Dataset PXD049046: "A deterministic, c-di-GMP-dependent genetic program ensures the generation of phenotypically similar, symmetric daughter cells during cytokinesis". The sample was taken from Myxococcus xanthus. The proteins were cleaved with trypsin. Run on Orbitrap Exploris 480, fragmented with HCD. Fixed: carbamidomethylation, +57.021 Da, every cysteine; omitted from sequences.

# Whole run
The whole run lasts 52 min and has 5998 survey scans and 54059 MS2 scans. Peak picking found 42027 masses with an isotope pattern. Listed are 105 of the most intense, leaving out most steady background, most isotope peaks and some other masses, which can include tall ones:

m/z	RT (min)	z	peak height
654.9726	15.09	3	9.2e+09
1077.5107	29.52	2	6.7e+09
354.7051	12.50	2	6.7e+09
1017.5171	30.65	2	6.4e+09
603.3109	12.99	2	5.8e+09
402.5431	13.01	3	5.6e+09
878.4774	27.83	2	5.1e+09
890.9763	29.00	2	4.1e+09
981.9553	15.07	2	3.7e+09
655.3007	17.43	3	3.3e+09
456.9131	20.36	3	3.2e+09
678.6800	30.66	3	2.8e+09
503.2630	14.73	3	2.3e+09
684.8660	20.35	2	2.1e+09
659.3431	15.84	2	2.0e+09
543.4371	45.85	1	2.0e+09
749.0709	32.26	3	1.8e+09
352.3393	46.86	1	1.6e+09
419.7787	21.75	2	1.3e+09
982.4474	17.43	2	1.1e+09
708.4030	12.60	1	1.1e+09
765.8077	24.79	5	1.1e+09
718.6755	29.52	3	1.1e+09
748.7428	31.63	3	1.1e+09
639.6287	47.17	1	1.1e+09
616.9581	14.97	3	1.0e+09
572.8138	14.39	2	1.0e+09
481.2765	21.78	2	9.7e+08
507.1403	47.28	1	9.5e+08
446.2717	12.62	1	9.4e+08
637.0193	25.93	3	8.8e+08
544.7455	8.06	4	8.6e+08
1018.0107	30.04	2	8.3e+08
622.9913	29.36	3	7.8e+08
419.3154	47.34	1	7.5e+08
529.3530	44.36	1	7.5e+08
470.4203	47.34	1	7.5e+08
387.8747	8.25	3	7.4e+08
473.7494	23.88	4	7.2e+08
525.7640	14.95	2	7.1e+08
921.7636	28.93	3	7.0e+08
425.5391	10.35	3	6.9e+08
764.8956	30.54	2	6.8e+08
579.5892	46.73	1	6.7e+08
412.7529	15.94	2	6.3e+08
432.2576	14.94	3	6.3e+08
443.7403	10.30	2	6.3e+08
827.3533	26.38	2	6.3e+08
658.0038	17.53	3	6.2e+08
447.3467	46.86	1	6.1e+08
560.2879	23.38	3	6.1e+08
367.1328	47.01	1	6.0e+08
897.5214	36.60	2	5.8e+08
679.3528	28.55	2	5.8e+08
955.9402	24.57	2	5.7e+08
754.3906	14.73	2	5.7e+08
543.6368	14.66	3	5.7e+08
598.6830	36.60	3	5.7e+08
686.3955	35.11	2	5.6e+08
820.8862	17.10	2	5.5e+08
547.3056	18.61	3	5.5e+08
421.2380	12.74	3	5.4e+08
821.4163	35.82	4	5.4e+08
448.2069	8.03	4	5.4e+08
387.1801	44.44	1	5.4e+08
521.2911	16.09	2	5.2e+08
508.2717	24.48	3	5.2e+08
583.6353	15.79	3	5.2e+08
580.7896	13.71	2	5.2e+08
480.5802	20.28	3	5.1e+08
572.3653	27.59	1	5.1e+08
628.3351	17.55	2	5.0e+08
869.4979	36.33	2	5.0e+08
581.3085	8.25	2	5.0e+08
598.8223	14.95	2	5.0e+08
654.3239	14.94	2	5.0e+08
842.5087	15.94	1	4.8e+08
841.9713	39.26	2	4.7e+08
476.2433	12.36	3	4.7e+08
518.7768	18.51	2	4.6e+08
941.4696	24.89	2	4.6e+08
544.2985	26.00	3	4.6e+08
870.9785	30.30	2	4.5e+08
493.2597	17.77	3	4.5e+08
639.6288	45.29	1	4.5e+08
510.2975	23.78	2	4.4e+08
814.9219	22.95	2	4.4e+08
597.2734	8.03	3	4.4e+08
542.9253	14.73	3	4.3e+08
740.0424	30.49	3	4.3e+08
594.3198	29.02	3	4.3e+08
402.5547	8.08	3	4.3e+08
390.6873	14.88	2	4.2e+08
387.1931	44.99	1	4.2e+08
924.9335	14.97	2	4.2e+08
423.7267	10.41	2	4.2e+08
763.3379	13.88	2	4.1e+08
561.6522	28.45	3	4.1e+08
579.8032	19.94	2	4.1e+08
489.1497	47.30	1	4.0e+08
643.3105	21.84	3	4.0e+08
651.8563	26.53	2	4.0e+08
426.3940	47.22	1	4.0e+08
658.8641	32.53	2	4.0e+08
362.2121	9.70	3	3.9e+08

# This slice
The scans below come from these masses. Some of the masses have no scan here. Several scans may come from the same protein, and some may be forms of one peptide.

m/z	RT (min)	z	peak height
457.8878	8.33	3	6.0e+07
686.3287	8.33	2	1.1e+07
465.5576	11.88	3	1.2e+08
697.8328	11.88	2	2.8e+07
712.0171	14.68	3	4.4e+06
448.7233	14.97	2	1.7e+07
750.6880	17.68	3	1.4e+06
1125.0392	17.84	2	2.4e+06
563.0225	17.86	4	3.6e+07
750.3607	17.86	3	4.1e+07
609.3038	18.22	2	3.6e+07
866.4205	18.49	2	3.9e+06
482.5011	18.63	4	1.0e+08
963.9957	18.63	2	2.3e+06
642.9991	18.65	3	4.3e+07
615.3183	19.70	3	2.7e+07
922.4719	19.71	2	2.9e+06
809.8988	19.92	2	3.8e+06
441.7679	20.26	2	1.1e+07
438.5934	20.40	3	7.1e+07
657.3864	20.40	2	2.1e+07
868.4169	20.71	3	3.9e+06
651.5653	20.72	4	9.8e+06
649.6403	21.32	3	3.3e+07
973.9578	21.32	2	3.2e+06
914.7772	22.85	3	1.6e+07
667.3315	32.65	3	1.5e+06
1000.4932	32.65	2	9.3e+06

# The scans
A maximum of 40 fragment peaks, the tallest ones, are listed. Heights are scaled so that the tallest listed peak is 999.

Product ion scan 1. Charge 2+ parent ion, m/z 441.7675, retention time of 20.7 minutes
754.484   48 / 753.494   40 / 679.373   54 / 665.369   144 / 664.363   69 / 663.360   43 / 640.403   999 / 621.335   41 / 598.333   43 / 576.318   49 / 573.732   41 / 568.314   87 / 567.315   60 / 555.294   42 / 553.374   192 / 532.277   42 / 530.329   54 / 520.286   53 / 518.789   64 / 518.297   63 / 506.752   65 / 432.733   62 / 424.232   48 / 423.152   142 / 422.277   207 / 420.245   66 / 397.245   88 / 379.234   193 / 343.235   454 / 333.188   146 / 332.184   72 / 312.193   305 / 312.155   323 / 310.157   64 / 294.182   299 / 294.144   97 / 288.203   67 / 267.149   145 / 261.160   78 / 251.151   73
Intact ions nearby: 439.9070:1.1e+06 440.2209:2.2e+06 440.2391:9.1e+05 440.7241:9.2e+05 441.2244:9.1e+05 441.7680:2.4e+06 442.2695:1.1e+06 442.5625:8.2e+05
Annotation: 343.235: y3 +PVK | 553.374: y5 +LP | 640.403: y6 +S | 753.494: y7 +L | 422.277: y4-H2O | 312.193: y6-NH3++ | 312.155: b3-H2O | 294.182: internal PPV
Ranked matches:
- ELSLPPVK - 99%
From: Iron-sulfur cluster assembly scaffold protein IscU (iscU, A0A4Y6DLI8)

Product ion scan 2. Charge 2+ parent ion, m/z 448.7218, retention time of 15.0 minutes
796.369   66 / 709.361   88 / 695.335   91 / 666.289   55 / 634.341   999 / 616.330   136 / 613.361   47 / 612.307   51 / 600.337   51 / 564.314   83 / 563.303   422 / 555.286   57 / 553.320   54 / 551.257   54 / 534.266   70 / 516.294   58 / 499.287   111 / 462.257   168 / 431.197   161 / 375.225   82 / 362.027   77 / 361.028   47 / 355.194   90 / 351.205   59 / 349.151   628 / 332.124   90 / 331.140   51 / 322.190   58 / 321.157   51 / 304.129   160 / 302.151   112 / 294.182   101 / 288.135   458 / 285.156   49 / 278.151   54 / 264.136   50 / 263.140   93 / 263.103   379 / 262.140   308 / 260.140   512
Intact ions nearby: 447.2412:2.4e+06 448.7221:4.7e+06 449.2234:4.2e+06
Annotation: 262.140: y2 +DK | 375.225: y3 +I | 462.257: y4 +S | 563.303: y5 +T | 634.341: y6 +A | 263.103: b2 +DF | 616.330: y6-H2O
Ranked matches:
- DFATSIDK - 99%
From: Nucleoside diphosphate kinase (ndk, P15266)

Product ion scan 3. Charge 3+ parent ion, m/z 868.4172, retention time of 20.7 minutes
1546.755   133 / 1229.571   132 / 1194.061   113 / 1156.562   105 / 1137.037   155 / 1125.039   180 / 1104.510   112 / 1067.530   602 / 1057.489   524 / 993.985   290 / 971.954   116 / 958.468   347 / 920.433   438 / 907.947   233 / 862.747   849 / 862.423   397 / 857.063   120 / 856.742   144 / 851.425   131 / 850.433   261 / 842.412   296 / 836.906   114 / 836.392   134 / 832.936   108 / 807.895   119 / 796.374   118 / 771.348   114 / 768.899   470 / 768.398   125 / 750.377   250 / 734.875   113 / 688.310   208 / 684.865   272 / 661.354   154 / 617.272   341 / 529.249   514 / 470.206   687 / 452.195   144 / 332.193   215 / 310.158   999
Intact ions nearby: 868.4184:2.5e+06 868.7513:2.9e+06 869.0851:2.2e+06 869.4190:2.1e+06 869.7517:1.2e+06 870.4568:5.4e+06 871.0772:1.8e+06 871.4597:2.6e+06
Annotation: 332.193: y3 +NAK | 661.354: y6 +SLE | 920.433: y9 +GSD | 1057.489: y10 +H | 529.249: y10++ | 1156.562: y11 +V | 750.377: y14++ +KNT | 807.895: y15++ +D | 907.947: y17++ +SI | 958.468: y18++ +T | 993.985: y19++ +A | 1067.530: y20++ +F | 1125.039: y21++ +D | 470.206: b2 +K(bio)D | 617.272: b3 +F | 688.310: b4 +A | 1104.510: b8 | 1546.755: b12 | 842.412: b13++ +H | 971.954: b16++ +GSD | 452.195: b2-H2O | 771.348: b5-H2O | 862.423: prec-H2O+++ | 862.747: prec-NH3+++
Ranked matches:
- K(bio)DFATSIDKNTVHGSDSLENAK - 90%
From: Nucleoside diphosphate kinase (ndk, P15266)

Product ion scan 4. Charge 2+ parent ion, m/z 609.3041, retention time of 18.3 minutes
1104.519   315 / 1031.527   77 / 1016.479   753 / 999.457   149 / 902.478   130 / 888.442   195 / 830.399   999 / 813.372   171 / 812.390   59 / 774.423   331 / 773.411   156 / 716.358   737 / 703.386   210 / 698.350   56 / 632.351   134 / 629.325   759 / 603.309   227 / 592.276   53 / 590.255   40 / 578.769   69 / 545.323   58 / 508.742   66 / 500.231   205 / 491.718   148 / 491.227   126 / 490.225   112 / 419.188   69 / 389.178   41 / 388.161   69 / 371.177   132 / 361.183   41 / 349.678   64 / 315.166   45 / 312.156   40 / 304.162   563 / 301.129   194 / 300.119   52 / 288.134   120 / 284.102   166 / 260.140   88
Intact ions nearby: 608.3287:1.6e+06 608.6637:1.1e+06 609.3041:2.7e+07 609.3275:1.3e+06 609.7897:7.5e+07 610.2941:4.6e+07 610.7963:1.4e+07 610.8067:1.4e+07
Annotation: 361.183: y3 +DAR | 490.225: y4 +E | 603.309: y5 +I | 773.411: y7 +GL | 888.442: y8 +D | 1104.519: y10 +SE | 312.156: b3-H2O
Ranked matches:
- ISEDGLIEDAR - 99%
From: Iron-sulfur cluster assembly scaffold protein IscU (iscU, A0A4Y6DLI8)
Apparently also in the isolation window: TTWNSPLDER, 2+, precursor 609.79. Ions: 304.162: y2 | 389.178: b3 | 419.188: y3 | 590.255: b5 | 629.325: y5 | 716.358: y6 | 830.399: y7 | 1016.479: y8

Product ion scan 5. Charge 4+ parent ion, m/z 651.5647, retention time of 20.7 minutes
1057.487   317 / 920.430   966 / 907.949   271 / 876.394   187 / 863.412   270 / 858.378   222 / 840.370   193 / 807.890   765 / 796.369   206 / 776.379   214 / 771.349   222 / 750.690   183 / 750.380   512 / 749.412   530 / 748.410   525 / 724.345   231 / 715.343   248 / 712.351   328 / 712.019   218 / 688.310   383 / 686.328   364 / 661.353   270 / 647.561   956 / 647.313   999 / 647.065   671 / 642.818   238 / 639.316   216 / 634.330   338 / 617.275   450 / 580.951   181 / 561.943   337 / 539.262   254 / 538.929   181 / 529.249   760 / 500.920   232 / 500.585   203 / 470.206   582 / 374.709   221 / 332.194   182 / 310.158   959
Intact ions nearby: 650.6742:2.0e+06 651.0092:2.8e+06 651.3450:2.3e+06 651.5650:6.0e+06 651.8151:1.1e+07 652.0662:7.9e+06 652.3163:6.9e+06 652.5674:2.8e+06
Same neutral mass as scan 3, in a different charge state and at about the same time. Recurring here: that scan's y3, y6, y9, y10, y10++, y14++, y15++ and y17++.
Annotation: 332.194: y3 +NAK | 661.353: y6 +SLE | 776.379: y7 +D | 863.412: y8 +S | 920.430: y9 +G | 1057.487: y10 +H | 529.249: y10++ | 686.328: y13++ +NTV | 750.380: y14++ +K | 500.585: y14+++ | 807.890: y15++ +D | 538.929: y15+++ | 907.949: y17++ +SI | 639.316: y18+++ +T | 712.019: y20+++ +FA | 470.206: b2 +K(bio)D | 617.275: b3 +F | 688.310: b4 +A | 876.394: b6 +TS | 724.345: b11++ | 561.943: b13+++ +VH | 580.951: b14+++ +G | 771.349: b5-H2O | 858.378: b6-H2O | 715.343: b11-H2O++ | 647.065: prec-H2O++++ | 647.313: prec-NH3++++ | 500.920: y14+++ M+1 | 539.262: y15+++ M+1 | 647.561: prec-NH3++++ M+1 | 712.351: y20+++ M+1
Ranked matches:
- K(bio)DFATSIDKNTVHGSDSLENAK - 90%
From: Nucleoside diphosphate kinase (ndk, P15266)

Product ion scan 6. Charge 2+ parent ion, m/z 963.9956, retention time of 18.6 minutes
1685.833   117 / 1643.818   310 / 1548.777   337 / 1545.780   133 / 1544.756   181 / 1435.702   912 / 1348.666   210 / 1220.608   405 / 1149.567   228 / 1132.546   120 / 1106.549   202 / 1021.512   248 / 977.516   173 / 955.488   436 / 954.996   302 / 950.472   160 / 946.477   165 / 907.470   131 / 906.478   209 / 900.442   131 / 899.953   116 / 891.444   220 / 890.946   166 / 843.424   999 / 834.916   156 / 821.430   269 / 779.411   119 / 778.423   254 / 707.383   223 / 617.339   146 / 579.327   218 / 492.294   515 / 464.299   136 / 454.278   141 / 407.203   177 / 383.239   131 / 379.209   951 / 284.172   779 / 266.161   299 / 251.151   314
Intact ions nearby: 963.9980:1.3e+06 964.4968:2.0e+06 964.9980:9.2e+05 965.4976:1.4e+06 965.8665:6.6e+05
Annotation: 284.172: y2 +HK | 383.239: y3 +V | 454.278: y4 +A | 617.339: y5 +Y | 821.430: y7 +GF | 950.472: y8 +E | 1021.512: y9 +A | 1149.567: y10 +Q | 1220.608: y11 +A | 1348.666: y12 +Q | 1435.702: y13 +S | 1548.777: y14 +L | 1685.833: y15 +H | 843.424: y15++ | 379.209: b3 +LQH | 492.294: b4 +L | 579.327: b5 +S | 707.383: b6 +Q | 778.423: b7 +A | 906.478: b8 +Q | 977.516: b9 +A | 1106.549: b10 +E | 1544.756: b14 | 1643.818: b15 +V | 890.946: b16++ +H | 266.161: y2-H2O | 1132.546: y10-NH3 | 834.916: y15-NH3++ | 464.299: a4 | 954.996: prec-H2O++ | 955.488: prec-NH3++ | 251.151: internal HL | 891.444: b16++ M+1
Ranked matches:
- LQHLSQAQAEGFYAVHK - 99%
From: Nucleoside diphosphate kinase (ndk, P15266)

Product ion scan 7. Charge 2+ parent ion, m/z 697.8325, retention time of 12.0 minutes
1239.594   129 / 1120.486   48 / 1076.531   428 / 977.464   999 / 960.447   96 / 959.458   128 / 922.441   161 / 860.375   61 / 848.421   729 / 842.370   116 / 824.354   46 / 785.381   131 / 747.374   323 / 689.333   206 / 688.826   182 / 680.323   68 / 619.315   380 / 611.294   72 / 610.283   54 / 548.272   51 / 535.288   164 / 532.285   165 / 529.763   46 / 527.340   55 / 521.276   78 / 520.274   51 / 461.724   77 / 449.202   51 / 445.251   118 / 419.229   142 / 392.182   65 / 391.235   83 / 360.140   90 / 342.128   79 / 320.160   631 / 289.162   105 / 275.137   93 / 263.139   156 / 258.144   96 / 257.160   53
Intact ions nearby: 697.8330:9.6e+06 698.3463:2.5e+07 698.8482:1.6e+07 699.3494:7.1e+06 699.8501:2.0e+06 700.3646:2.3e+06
Annotation: 535.288: y4 | 785.381: y6 +SY | 922.441: y7 +H | 461.724: y7++ | 360.140: b3 +ETE | 610.283: b5 +IH | 860.375: b7 +SY | 1120.486: b9 +PY | 257.160: y2-H2O | 258.144: y2-NH3 | 342.128: b3-H2O | 842.370: b7-H2O | 688.826: prec-H2O++ | 689.333: prec-H2O++ M+1
Ranked matches:
- ETEIHSYPYQK - 99%
From: Nucleoside diphosphate kinase (ndk, P15266)
Apparently also in the isolation window: GVYVETQSSGVNR, 2+, precursor 698.35. Ions: 289.162: y2 | 320.160: b3 | 419.229: b4 | 445.251: y4 | 532.285: y5 | 548.272: b5 | 619.315: y6 | 747.374: y7 | 848.421: y8 | 977.464: y9 | 1076.531: y10 | 1239.594: y11

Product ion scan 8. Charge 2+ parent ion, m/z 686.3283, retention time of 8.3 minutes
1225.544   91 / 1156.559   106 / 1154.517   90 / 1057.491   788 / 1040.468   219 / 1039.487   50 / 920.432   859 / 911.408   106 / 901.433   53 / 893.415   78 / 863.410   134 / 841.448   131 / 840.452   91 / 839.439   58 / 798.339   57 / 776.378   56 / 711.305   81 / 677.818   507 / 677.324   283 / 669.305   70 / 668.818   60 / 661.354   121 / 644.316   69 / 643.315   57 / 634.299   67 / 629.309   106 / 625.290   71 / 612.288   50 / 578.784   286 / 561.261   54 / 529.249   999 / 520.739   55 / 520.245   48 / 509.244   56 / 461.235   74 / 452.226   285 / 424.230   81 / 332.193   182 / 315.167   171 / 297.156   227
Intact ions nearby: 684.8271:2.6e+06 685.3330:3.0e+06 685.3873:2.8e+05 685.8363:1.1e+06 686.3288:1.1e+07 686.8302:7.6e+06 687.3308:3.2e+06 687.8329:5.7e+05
Relative to scan 5, this peptide measures about 1231.59 Da lighter. The peaks in common include scan 5's y3, y6, y7, y8, y9, y10 and y10++.
Annotation: 332.193: y3 +NAK | 461.235: y4 +E | 661.354: y6 +SL | 776.378: y7 +D | 863.410: y8 +S | 920.432: y9 +G | 1057.491: y10 +H | 529.249: y10++ | 1156.559: y11 +V | 578.784: y11++ | 629.309: y12++ +T | 315.167: b3 +NTV | 452.226: b4 +H | 509.244: b5 +G | 711.305: b7 +SD | 798.339: b8 +S | 1040.468: b10 +LE | 520.739: b10++ | 1154.517: b11 +N | 1225.544: b12 +A | 1039.487: y10-H2O | 520.245: y10-H2O++ | 297.156: b3-H2O | 893.415: b9-H2O | 424.230: a4 | 677.324: prec-H2O++ | 677.818: prec-NH3++
Ranked matches:
- NTVHGSDSLENAK - 99%
From: Nucleoside diphosphate kinase (ndk, P15266)

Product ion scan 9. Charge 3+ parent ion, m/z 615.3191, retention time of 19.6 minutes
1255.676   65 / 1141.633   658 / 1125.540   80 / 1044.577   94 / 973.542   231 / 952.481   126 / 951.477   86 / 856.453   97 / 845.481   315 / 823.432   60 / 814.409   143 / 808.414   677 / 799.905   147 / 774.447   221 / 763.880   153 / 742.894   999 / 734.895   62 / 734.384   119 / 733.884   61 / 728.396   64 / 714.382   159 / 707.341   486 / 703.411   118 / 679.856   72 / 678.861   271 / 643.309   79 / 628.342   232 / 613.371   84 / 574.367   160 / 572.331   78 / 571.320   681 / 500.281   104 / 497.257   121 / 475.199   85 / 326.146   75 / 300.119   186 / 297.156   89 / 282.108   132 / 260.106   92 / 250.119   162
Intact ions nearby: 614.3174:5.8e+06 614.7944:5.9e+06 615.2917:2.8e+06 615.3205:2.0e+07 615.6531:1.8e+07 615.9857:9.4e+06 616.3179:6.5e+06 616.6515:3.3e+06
Annotation: 574.367: y5 | 703.411: y6 +E | 774.447: y7 +A | 845.481: y8 +A | 973.542: y9 +Q | 1044.577: y10 +A | 1141.633: y11 +P | 571.320: y11++ | 1255.676: y12 +N | 628.342: y12++ | 678.861: y13++ +T | 714.382: y14++ +A | 742.894: y15++ +G | 808.414: y16++ +M | 733.884: y15-H2O++ | 734.384: y15-NH3++ | 799.905: y16-NH3++ | 260.106: internal MGA | 297.156: internal PAQ
Ranked matches:
- DIMGATNPAQAAEGTIRK - 90%
From: Nucleoside diphosphate kinase (ndk, P15266)

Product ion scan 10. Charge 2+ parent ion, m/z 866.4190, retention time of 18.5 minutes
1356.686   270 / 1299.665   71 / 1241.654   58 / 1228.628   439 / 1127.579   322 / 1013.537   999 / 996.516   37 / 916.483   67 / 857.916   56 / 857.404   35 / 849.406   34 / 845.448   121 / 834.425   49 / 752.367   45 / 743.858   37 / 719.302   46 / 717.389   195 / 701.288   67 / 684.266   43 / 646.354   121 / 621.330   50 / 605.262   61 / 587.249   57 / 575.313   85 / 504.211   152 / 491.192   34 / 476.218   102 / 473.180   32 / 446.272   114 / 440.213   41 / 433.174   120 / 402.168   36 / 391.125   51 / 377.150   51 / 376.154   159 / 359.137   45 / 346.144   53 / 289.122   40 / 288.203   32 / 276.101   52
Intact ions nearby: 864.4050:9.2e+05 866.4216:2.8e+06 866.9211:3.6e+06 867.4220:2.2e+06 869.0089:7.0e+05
Annotation: 288.203: y2 +IR | 446.272: y4 +GT | 575.313: y5 +E | 646.354: y6 +A | 717.389: y7 +A | 845.448: y8 +Q | 916.483: y9 +A | 1013.537: y10 +P | 1127.579: y11 +N | 1228.628: y12 +T | 1299.665: y13 +A | 1356.686: y14 +G | 752.367: y15++ +M(ox) | 376.154: b3 +DIM(ox) | 433.174: b4 +G | 504.211: b5 +A | 605.262: b6 +T | 719.302: b7 +N | 996.516: y10-NH3 | 743.858: y15-NH3++ | 440.213: b5-CH4SO | 587.249: b6-H2O | 701.288: b7-H2O | 476.218: a5 | 834.425: prec-CH4SO++ | 276.101: internal M(ox)GA | 377.150: internal M(ox)GAT
Ranked matches:
- DIM(ox)GATNPAQAAEGTIR - 99%
From: Nucleoside diphosphate kinase (ndk, P15266)

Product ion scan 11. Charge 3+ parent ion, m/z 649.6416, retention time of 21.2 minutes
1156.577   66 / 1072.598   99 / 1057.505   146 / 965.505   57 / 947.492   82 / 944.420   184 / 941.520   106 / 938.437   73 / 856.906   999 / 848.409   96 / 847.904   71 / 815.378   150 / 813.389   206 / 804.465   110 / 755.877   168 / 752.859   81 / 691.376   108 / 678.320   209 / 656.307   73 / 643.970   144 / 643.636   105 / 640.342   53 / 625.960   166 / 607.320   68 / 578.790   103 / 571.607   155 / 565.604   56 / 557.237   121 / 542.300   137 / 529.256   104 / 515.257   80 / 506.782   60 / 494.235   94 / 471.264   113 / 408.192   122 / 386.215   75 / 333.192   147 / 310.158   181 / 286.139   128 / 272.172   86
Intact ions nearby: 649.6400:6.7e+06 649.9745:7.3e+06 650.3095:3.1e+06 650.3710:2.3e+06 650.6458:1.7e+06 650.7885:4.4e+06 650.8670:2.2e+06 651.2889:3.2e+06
Annotation: 272.172: y2 +PR | 386.215: y3 +N | 515.257: y4 +E | 678.320: y5 +Y | 815.378: y6 +H | 408.192: y6++ | 944.420: y7 +E | 1057.505: y8 +I | 529.256: y8++ | 1156.577: y9 +V | 578.790: y9++ | 755.877: y10++ +K(bio) | 813.389: y11++ +D | 856.906: y12++ +S | 571.607: y12+++ | 938.437: y13++ +Y | 625.960: y13+++ | 847.904: y12-H2O++ | 643.636: prec-H2O+++ | 643.970: prec-NH3+++ | 557.237: internal SDK(bio) | 656.307: internal SDK(bio)V | 848.409: y12-H2O++ M+1
Ranked matches:
- AYSDK(bio)VIEHYENPR - 90%
From: Iron-sulfur cluster assembly scaffold protein IscU (iscU, A0A4Y6DLI8)

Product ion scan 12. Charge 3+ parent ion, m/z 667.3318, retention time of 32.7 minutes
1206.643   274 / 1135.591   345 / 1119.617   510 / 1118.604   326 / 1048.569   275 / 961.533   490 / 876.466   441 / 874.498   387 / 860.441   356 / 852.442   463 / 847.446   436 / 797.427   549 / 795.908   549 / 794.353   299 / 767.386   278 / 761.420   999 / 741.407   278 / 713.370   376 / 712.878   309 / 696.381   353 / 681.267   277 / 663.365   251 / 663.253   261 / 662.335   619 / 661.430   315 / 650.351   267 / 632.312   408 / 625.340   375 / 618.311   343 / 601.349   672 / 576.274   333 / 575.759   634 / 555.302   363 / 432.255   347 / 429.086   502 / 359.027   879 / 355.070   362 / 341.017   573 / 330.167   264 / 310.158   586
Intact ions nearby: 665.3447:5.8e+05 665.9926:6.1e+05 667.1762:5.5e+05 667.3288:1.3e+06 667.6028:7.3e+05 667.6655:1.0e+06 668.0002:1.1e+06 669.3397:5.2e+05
Annotation: 432.255: y3 +WVK | 761.420: y6 +VTE | 874.498: y7 +L | 961.533: y8 +S | 1048.569: y9 +S | 1135.591: y10 +S | 1206.643: y11 +A | 681.267: b7 | 794.353: b8 +I | 663.253: b7-H2O | 330.167: internal VTE
Ranked matches:
- TFGCGSAIASSSLVTEWVK - 90%
From: Iron-sulfur cluster assembly scaffold protein IscU (iscU, A0A4Y6DLI8)

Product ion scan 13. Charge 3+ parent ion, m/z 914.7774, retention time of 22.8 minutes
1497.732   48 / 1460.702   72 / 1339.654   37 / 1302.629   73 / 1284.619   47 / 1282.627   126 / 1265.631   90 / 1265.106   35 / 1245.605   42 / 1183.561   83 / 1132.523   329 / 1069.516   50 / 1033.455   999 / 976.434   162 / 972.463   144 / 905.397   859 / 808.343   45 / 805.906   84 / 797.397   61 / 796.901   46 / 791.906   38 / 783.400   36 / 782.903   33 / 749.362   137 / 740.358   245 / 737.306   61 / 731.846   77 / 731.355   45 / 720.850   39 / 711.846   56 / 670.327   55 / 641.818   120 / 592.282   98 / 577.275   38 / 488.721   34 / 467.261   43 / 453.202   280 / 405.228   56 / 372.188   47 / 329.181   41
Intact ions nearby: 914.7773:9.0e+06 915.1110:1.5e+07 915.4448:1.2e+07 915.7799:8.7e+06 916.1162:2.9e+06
Annotation: 405.228: y3 +VMR | 577.275: y5 +GD | 737.306: y6 +C | 808.343: y7 +A | 905.397: y8 +P | 453.202: y8++ | 976.434: y9 +A | 488.721: y9++ | 1033.455: y10 +G | 1132.523: y11 +V | 1245.605: y12 +L | 1302.629: y13 +G | 1460.702: y15 +GT | 1265.106: y25++ | 372.188: b4 | 972.463: b9 | 1069.516: b10 +P | 1183.561: b11 +N | 592.282: b11++ | 1282.627: b12 +V | 641.818: b12++ | 1339.654: b13 +G | 670.327: b13++ | 720.850: b14++ +T | 749.362: b15++ +G | 805.906: b16++ +L | 467.261: b5-H2O | 711.846: b14-H2O++ | 740.358: b15-H2O++ | 796.901: b16-H2O++ | 797.397: b16-NH3++ | 329.181: internal GTGL
Ranked matches:
- NVGTLDKEDPNVGTGLVGAPACGDVMR - 99%
From: Iron-sulfur cluster assembly scaffold protein IscU (iscU, A0A4Y6DLI8)

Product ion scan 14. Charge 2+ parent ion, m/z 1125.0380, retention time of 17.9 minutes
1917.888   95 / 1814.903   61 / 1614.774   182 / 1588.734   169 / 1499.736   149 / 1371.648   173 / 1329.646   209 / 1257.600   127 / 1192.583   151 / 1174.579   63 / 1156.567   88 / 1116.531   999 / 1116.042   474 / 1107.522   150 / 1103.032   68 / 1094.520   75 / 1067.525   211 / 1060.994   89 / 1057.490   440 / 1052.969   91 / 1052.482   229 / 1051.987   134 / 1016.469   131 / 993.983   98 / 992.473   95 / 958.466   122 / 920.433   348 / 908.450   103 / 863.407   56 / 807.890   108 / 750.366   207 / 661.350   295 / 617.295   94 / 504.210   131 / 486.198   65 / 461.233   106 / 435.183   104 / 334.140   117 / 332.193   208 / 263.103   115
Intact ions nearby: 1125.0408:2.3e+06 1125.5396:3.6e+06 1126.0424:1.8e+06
Compared with scan 8, the neutral mass is about 877.42 Da heavier. The peaks in common include that scan's y3, y4, y6, y8, y9, y10 and y11. Shifted by that mass: scan 8's b3 to 1192.583 (b11 here), b4 to 1329.646 (b12 here), b7 to 1588.734 (b15 here), b10 to 1917.888 (b18 here).
Annotation: 332.193: y3 +NAK | 461.233: y4 +E | 661.350: y6 +SL | 863.407: y8 +SD | 920.433: y9 +G | 1057.490: y10 +H | 1156.567: y11 +V | 1257.600: y12 +T | 1371.648: y13 +N | 1499.736: y14 +K | 750.366: y14++ | 1614.774: y15 +D | 807.890: y15++ | 1814.903: y17 +SI | 958.466: y18++ +T | 993.983: y19++ +A | 1067.525: y20++ +F | 263.103: b2 +DF | 334.140: b3 +A | 435.183: b4 +T | 992.473: b9 | 1192.583: b11 +TV | 1329.646: b12 +H | 1588.734: b15 +GSD | 1917.888: b18 +SLE | 1016.469: b19++ +N | 1051.987: b20++ +A | 504.210: b5-H2O | 617.295: b6-H2O | 1174.579: b11-H2O | 1116.042: prec-H2O++ | 1116.531: prec-NH3++ | 1052.482: b20++ M+1
Ranked matches:
- DFATSIDKNTVHGSDSLENAK - 99%
From: Nucleoside diphosphate kinase (ndk, P15266)

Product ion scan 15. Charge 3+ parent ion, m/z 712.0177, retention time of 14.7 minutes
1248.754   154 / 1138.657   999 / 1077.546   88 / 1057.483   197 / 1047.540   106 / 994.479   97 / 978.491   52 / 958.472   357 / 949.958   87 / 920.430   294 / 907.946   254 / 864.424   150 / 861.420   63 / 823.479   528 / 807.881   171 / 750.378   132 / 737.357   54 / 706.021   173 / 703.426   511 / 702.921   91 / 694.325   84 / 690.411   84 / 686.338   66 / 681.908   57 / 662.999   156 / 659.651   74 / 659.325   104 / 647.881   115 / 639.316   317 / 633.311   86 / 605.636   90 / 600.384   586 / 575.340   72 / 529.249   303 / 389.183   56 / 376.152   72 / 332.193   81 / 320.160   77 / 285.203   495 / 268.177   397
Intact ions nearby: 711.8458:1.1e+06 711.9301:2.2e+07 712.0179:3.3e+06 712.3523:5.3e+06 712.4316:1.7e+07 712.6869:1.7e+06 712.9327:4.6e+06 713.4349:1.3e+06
Against scan 14, this peptide measures about 115.03 Da lighter. The peaks in common include that scan's y3, y9, y10, y14++, y15++ and y18++. Moved by the same mass, divided by the ion's charge: scan 14's b4 to 320.160 (b3 here), b11 to 1077.546 (b10 here), b20++ to 994.479 (b19++ here).
Annotation: 332.193: y3 +NAK | 920.430: y9 | 1057.483: y10 +H | 529.249: y10++ | 686.338: y13++ +NTV | 750.378: y14++ +K | 807.881: y15++ +D | 864.424: y16++ +I | 907.946: y17++ +S | 605.636: y17+++ | 958.472: y18++ +T | 639.316: y18+++ | 662.999: y19+++ +A | 320.160: b3 +FAT | 978.491: b9 | 1077.546: b10 +V | 737.357: b14++ | 994.479: b19++ | 389.183: b4-H2O | 949.958: b18-H2O++ | 706.021: prec-H2O+++
Ranked matches:
- FATSIDKNTVHGSDSLENAK - 99%
From: Nucleoside diphosphate kinase (ndk, P15266)

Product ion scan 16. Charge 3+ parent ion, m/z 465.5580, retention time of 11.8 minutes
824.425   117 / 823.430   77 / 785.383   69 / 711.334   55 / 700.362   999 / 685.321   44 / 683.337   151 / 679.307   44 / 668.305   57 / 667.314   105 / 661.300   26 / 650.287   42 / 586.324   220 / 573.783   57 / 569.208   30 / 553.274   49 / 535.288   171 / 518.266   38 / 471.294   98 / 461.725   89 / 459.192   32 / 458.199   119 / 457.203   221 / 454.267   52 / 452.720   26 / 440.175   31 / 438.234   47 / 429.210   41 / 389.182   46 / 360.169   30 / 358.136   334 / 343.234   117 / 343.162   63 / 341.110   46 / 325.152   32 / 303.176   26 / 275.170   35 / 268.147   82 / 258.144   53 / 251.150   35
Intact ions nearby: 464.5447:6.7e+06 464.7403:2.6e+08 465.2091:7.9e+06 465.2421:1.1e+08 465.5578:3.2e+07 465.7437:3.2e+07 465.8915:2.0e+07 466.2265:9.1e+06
Same neutral mass as scan 7, in a different charge state and at about the same time. The peaks in common include that scan's y4, y6 and y7++.
Annotation: 275.170: y2 +QK | 438.234: y3 +Y | 535.288: y4 +P | 268.147: y4++ | 785.383: y6 +SY | 461.725: y7++ +H | 518.266: y8++ +I | 258.144: y2-NH3 | 452.720: y7-H2O++ | 573.783: y9-H2O++ | 679.307: b6-H2O
Ranked matches:
- ETEIHSYPYQK - 99%
From: Nucleoside diphosphate kinase (ndk, P15266)
Apparently also in the isolation window: DLNDQVPK, 2+, precursor 464.74. Ions: 343.162: b3 | 343.234: y3 | 471.294: y4 | 700.362: y6

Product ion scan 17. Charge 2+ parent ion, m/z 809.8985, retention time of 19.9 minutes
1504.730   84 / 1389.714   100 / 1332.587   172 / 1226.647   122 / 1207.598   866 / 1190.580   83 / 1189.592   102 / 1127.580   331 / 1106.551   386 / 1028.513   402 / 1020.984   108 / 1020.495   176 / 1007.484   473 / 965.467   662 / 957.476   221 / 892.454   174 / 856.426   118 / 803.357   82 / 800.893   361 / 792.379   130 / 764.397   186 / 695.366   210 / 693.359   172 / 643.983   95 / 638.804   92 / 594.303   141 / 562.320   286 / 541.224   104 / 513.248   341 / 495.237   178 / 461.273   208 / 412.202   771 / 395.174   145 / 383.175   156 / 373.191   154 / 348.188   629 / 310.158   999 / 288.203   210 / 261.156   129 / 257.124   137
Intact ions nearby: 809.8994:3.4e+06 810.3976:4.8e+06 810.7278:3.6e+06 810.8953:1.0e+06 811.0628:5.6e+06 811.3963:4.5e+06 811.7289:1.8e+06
Annotation: 261.156: y2 +NK | 348.188: y3 +S | 461.273: y4 +I | 562.320: y5 +T | 693.359: y6 +M | 764.397: y7 +A | 892.454: y8 +Q | 1007.484: y9 +D | 1106.551: y10 +V | 1207.598: y11 +T | 412.202: b2 +GK(bio) | 513.248: b3 +T | 1189.592: y11-H2O | 1190.580: y11-NH3 | 395.174: b2-NH3 | 495.237: b3-H2O | 594.303: b4-H2O | 800.893: prec-H2O++
Ranked matches:
- GK(bio)TVDQAMTISNK - 90%
From: Iron-sulfur cluster assembly scaffold protein IscU (iscU, A0A4Y6DLI8)

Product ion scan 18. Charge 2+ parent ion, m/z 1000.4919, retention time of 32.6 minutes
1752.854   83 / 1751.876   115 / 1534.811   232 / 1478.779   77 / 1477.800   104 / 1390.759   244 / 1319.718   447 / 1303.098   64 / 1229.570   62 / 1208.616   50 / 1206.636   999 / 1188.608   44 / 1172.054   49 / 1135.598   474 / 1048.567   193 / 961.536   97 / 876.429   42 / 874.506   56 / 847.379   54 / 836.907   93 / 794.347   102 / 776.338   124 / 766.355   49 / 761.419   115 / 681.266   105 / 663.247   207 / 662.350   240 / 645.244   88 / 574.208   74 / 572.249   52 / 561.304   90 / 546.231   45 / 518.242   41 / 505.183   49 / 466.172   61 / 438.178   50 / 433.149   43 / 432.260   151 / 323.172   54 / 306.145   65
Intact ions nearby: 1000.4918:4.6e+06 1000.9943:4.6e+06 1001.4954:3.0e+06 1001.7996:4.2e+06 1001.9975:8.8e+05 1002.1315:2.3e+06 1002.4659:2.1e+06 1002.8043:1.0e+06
Same neutral mass as scan 12, at another charge and at about the same time. Shared peaks include scan 12's b8, y3, y6, y7, y8, y9, y10 and y11.
Annotation: 432.260: y3 +WVK | 561.304: y4 +E | 662.350: y5 +T | 761.419: y6 +V | 874.506: y7 +L | 961.536: y8 +S | 1048.567: y9 +S | 1135.598: y10 +S | 1206.636: y11 +A | 1319.718: y12 +I | 1390.759: y13 +A | 1477.800: y14 +S | 1534.811: y15 +G | 1751.876: y17 +GC | 876.429: y17++ | 306.145: b3 +TFG | 466.172: b4 +C | 681.266: b7 +GSA | 794.347: b8 +I | 505.183: b5-H2O | 776.338: b8-H2O | 847.379: b9-H2O | 438.178: a4 | 766.355: a8
Ranked matches:
- TFGCGSAIASSSLVTEWVK - 99%
From: Iron-sulfur cluster assembly scaffold protein IscU (iscU, A0A4Y6DLI8)

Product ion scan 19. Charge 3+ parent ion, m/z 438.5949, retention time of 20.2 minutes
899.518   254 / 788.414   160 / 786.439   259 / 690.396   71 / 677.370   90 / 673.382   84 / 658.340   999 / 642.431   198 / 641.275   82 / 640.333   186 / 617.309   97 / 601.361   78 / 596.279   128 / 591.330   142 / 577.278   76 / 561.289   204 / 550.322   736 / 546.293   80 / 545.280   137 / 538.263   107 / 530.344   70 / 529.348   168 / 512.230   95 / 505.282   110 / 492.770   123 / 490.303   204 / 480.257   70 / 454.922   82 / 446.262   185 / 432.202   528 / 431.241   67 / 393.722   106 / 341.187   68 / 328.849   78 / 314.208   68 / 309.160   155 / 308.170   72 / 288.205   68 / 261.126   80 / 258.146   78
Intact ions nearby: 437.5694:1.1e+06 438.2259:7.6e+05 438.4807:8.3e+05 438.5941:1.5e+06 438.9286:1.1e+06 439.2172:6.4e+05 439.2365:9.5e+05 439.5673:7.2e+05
Annotation: 446.262: y4 | 561.289: y5 +D | 658.340: y6 +P | 786.439: y7 +K | 393.722: y7++ | 899.518: y8 +I | 550.322: y10++ +SI | 258.146: y2-H2O | 640.333: y6-H2O | 314.208: internal LSI
Ranked matches:
- TLSIIKPDGLEK - 99%
From: Nucleoside diphosphate kinase (ndk, P15266)

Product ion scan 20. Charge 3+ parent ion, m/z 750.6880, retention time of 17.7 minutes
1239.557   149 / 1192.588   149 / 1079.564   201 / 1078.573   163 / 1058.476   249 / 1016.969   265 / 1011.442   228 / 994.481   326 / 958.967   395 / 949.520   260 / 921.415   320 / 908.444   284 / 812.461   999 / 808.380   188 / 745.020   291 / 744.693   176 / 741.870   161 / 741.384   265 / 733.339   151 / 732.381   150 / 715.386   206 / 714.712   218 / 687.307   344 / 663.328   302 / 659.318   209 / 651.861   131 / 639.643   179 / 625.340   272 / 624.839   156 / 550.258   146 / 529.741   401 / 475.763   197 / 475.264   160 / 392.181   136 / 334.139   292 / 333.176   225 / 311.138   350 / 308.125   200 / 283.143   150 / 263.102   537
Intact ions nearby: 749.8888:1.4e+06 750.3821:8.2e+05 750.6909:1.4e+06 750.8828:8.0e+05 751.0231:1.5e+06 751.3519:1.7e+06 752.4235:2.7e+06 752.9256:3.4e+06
Against scan 14, this peptide measures about 0.98 Da heavier. Recurring here: that scan's b2, b3 and b11. Moved by the same mass, divided by the ion's charge: that scan's y3 to 333.176, y9 to 921.415, y10 to 1058.476, y15++ to 808.380, y18++ to 958.967.
Annotation: 333.176: y3 +N(deam)AK | 921.415: y9 | 1058.476: y10 +H | 529.741: y10++ | 808.380: y15++ | 908.444: y17++ +SI | 958.967: y18++ +T | 639.643: y18+++ | 994.481: y19++ +A | 663.328: y19+++ | 263.102: b2 +DF | 334.139: b3 +A | 1192.588: b11 | 741.870: y14-H2O++ | 745.020: prec-NH3+++
Ranked matches:
- DFATSIDKNTVHGSDSLEN(deam)AK - 85%
From: Nucleoside diphosphate kinase (ndk, P15266)

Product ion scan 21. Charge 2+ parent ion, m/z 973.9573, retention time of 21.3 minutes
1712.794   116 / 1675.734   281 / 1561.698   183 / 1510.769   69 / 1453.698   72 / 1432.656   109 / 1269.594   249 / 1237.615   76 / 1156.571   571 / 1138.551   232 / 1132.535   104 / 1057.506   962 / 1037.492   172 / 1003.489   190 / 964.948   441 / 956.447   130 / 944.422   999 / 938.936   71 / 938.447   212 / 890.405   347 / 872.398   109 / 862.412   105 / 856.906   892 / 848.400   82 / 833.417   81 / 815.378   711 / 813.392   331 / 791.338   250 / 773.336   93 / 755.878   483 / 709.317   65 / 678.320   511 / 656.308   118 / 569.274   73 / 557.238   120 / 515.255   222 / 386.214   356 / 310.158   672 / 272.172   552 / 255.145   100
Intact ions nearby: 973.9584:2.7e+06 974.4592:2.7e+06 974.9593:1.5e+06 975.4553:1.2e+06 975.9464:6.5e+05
Same neutral mass as scan 11, in a different charge state and at about the same time. The peaks in common include that scan's y6, y7, y8, y9, y10++, y11++, y12++ and y13++.
Annotation: 272.172: y2 +PR | 386.214: y3 +N | 515.255: y4 +E | 678.320: y5 +Y | 815.378: y6 +H | 944.422: y7 +E | 1057.506: y8 +I | 1156.571: y9 +V | 755.878: y10++ +K(bio) | 813.392: y11++ +D | 1712.794: y12 +S | 856.906: y12++ | 938.447: y13++ +Y | 791.338: b5 | 890.405: b6 +V | 1003.489: b7 +I | 1132.535: b8 +E | 1269.594: b9 +H | 1432.656: b10 +Y | 1561.698: b11 +E | 1675.734: b12 +N | 255.145: y2-NH3 | 1138.551: y9-H2O | 848.400: y12-NH3++ | 773.336: b5-H2O | 872.398: b6-H2O | 862.412: a6 | 964.948: prec-H2O++ | 557.238: internal SDK(bio) | 569.274: internal DK(bio)V | 656.308: internal SDK(bio)V
Ranked matches:
- AYSDK(bio)VIEHYENPR - 90%
From: Iron-sulfur cluster assembly scaffold protein IscU (iscU, A0A4Y6DLI8)

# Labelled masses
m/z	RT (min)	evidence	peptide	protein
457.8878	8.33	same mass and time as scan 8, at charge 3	NTVHGSDSLENAK	ndk
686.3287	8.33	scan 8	NTVHGSDSLENAK	ndk
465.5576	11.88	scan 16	ETEIHSYPYQK	ndk
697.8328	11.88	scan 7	ETEIHSYPYQK	ndk
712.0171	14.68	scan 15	FATSIDKNTVHGSDSLENAK	ndk
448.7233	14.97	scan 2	DFATSIDK	ndk
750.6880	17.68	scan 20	DFATSIDKNTVHGSDSLEN(deam)AK	ndk
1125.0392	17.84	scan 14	DFATSIDKNTVHGSDSLENAK	ndk
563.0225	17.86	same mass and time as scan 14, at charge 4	DFATSIDKNTVHGSDSLENAK	ndk
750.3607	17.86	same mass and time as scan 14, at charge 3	DFATSIDKNTVHGSDSLENAK	ndk
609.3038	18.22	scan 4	ISEDGLIEDAR	iscU
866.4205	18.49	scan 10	DIM(ox)GATNPAQAAEGTIR	ndk
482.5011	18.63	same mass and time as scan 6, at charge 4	LQHLSQAQAEGFYAVHK	ndk
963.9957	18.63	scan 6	LQHLSQAQAEGFYAVHK	ndk
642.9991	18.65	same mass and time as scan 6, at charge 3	LQHLSQAQAEGFYAVHK	ndk
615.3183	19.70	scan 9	DIMGATNPAQAAEGTIRK	ndk
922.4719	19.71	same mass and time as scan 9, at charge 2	DIMGATNPAQAAEGTIRK	ndk
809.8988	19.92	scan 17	GK(bio)TVDQAMTISNK	iscU
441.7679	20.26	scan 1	ELSLPPVK	iscU
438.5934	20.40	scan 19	TLSIIKPDGLEK	ndk
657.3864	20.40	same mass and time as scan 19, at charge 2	TLSIIKPDGLEK	ndk
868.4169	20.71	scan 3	K(bio)DFATSIDKNTVHGSDSLENAK	ndk
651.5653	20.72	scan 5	K(bio)DFATSIDKNTVHGSDSLENAK	ndk
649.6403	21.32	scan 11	AYSDK(bio)VIEHYENPR	iscU
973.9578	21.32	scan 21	AYSDK(bio)VIEHYENPR	iscU
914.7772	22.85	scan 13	NVGTLDKEDPNVGTGLVGAPACGDVMR	iscU
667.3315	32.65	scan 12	TFGCGSAIASSSLVTEWVK	iscU
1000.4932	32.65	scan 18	TFGCGSAIASSSLVTEWVK	iscU

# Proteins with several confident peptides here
- Scans 1, 4, 11, 12, 13, 17, 18 and 21: 6 peptides of Iron-sulfur cluster assembly scaffold protein IscU (iscU, A0A4Y6DLI8). These scans cover residues 2-42, 47-57, 60-91 and 96-103 of its 133 residues.
- Scans 2, 3, 5, 6, 7, 8, 9, 10, 14, 15, 16, 19 and 20: 10 peptides of Nucleoside diphosphate kinase (ndk, P15266). These scans cover residues 6-17, 39-55, 88-126 and 135-145 of its 145 residues.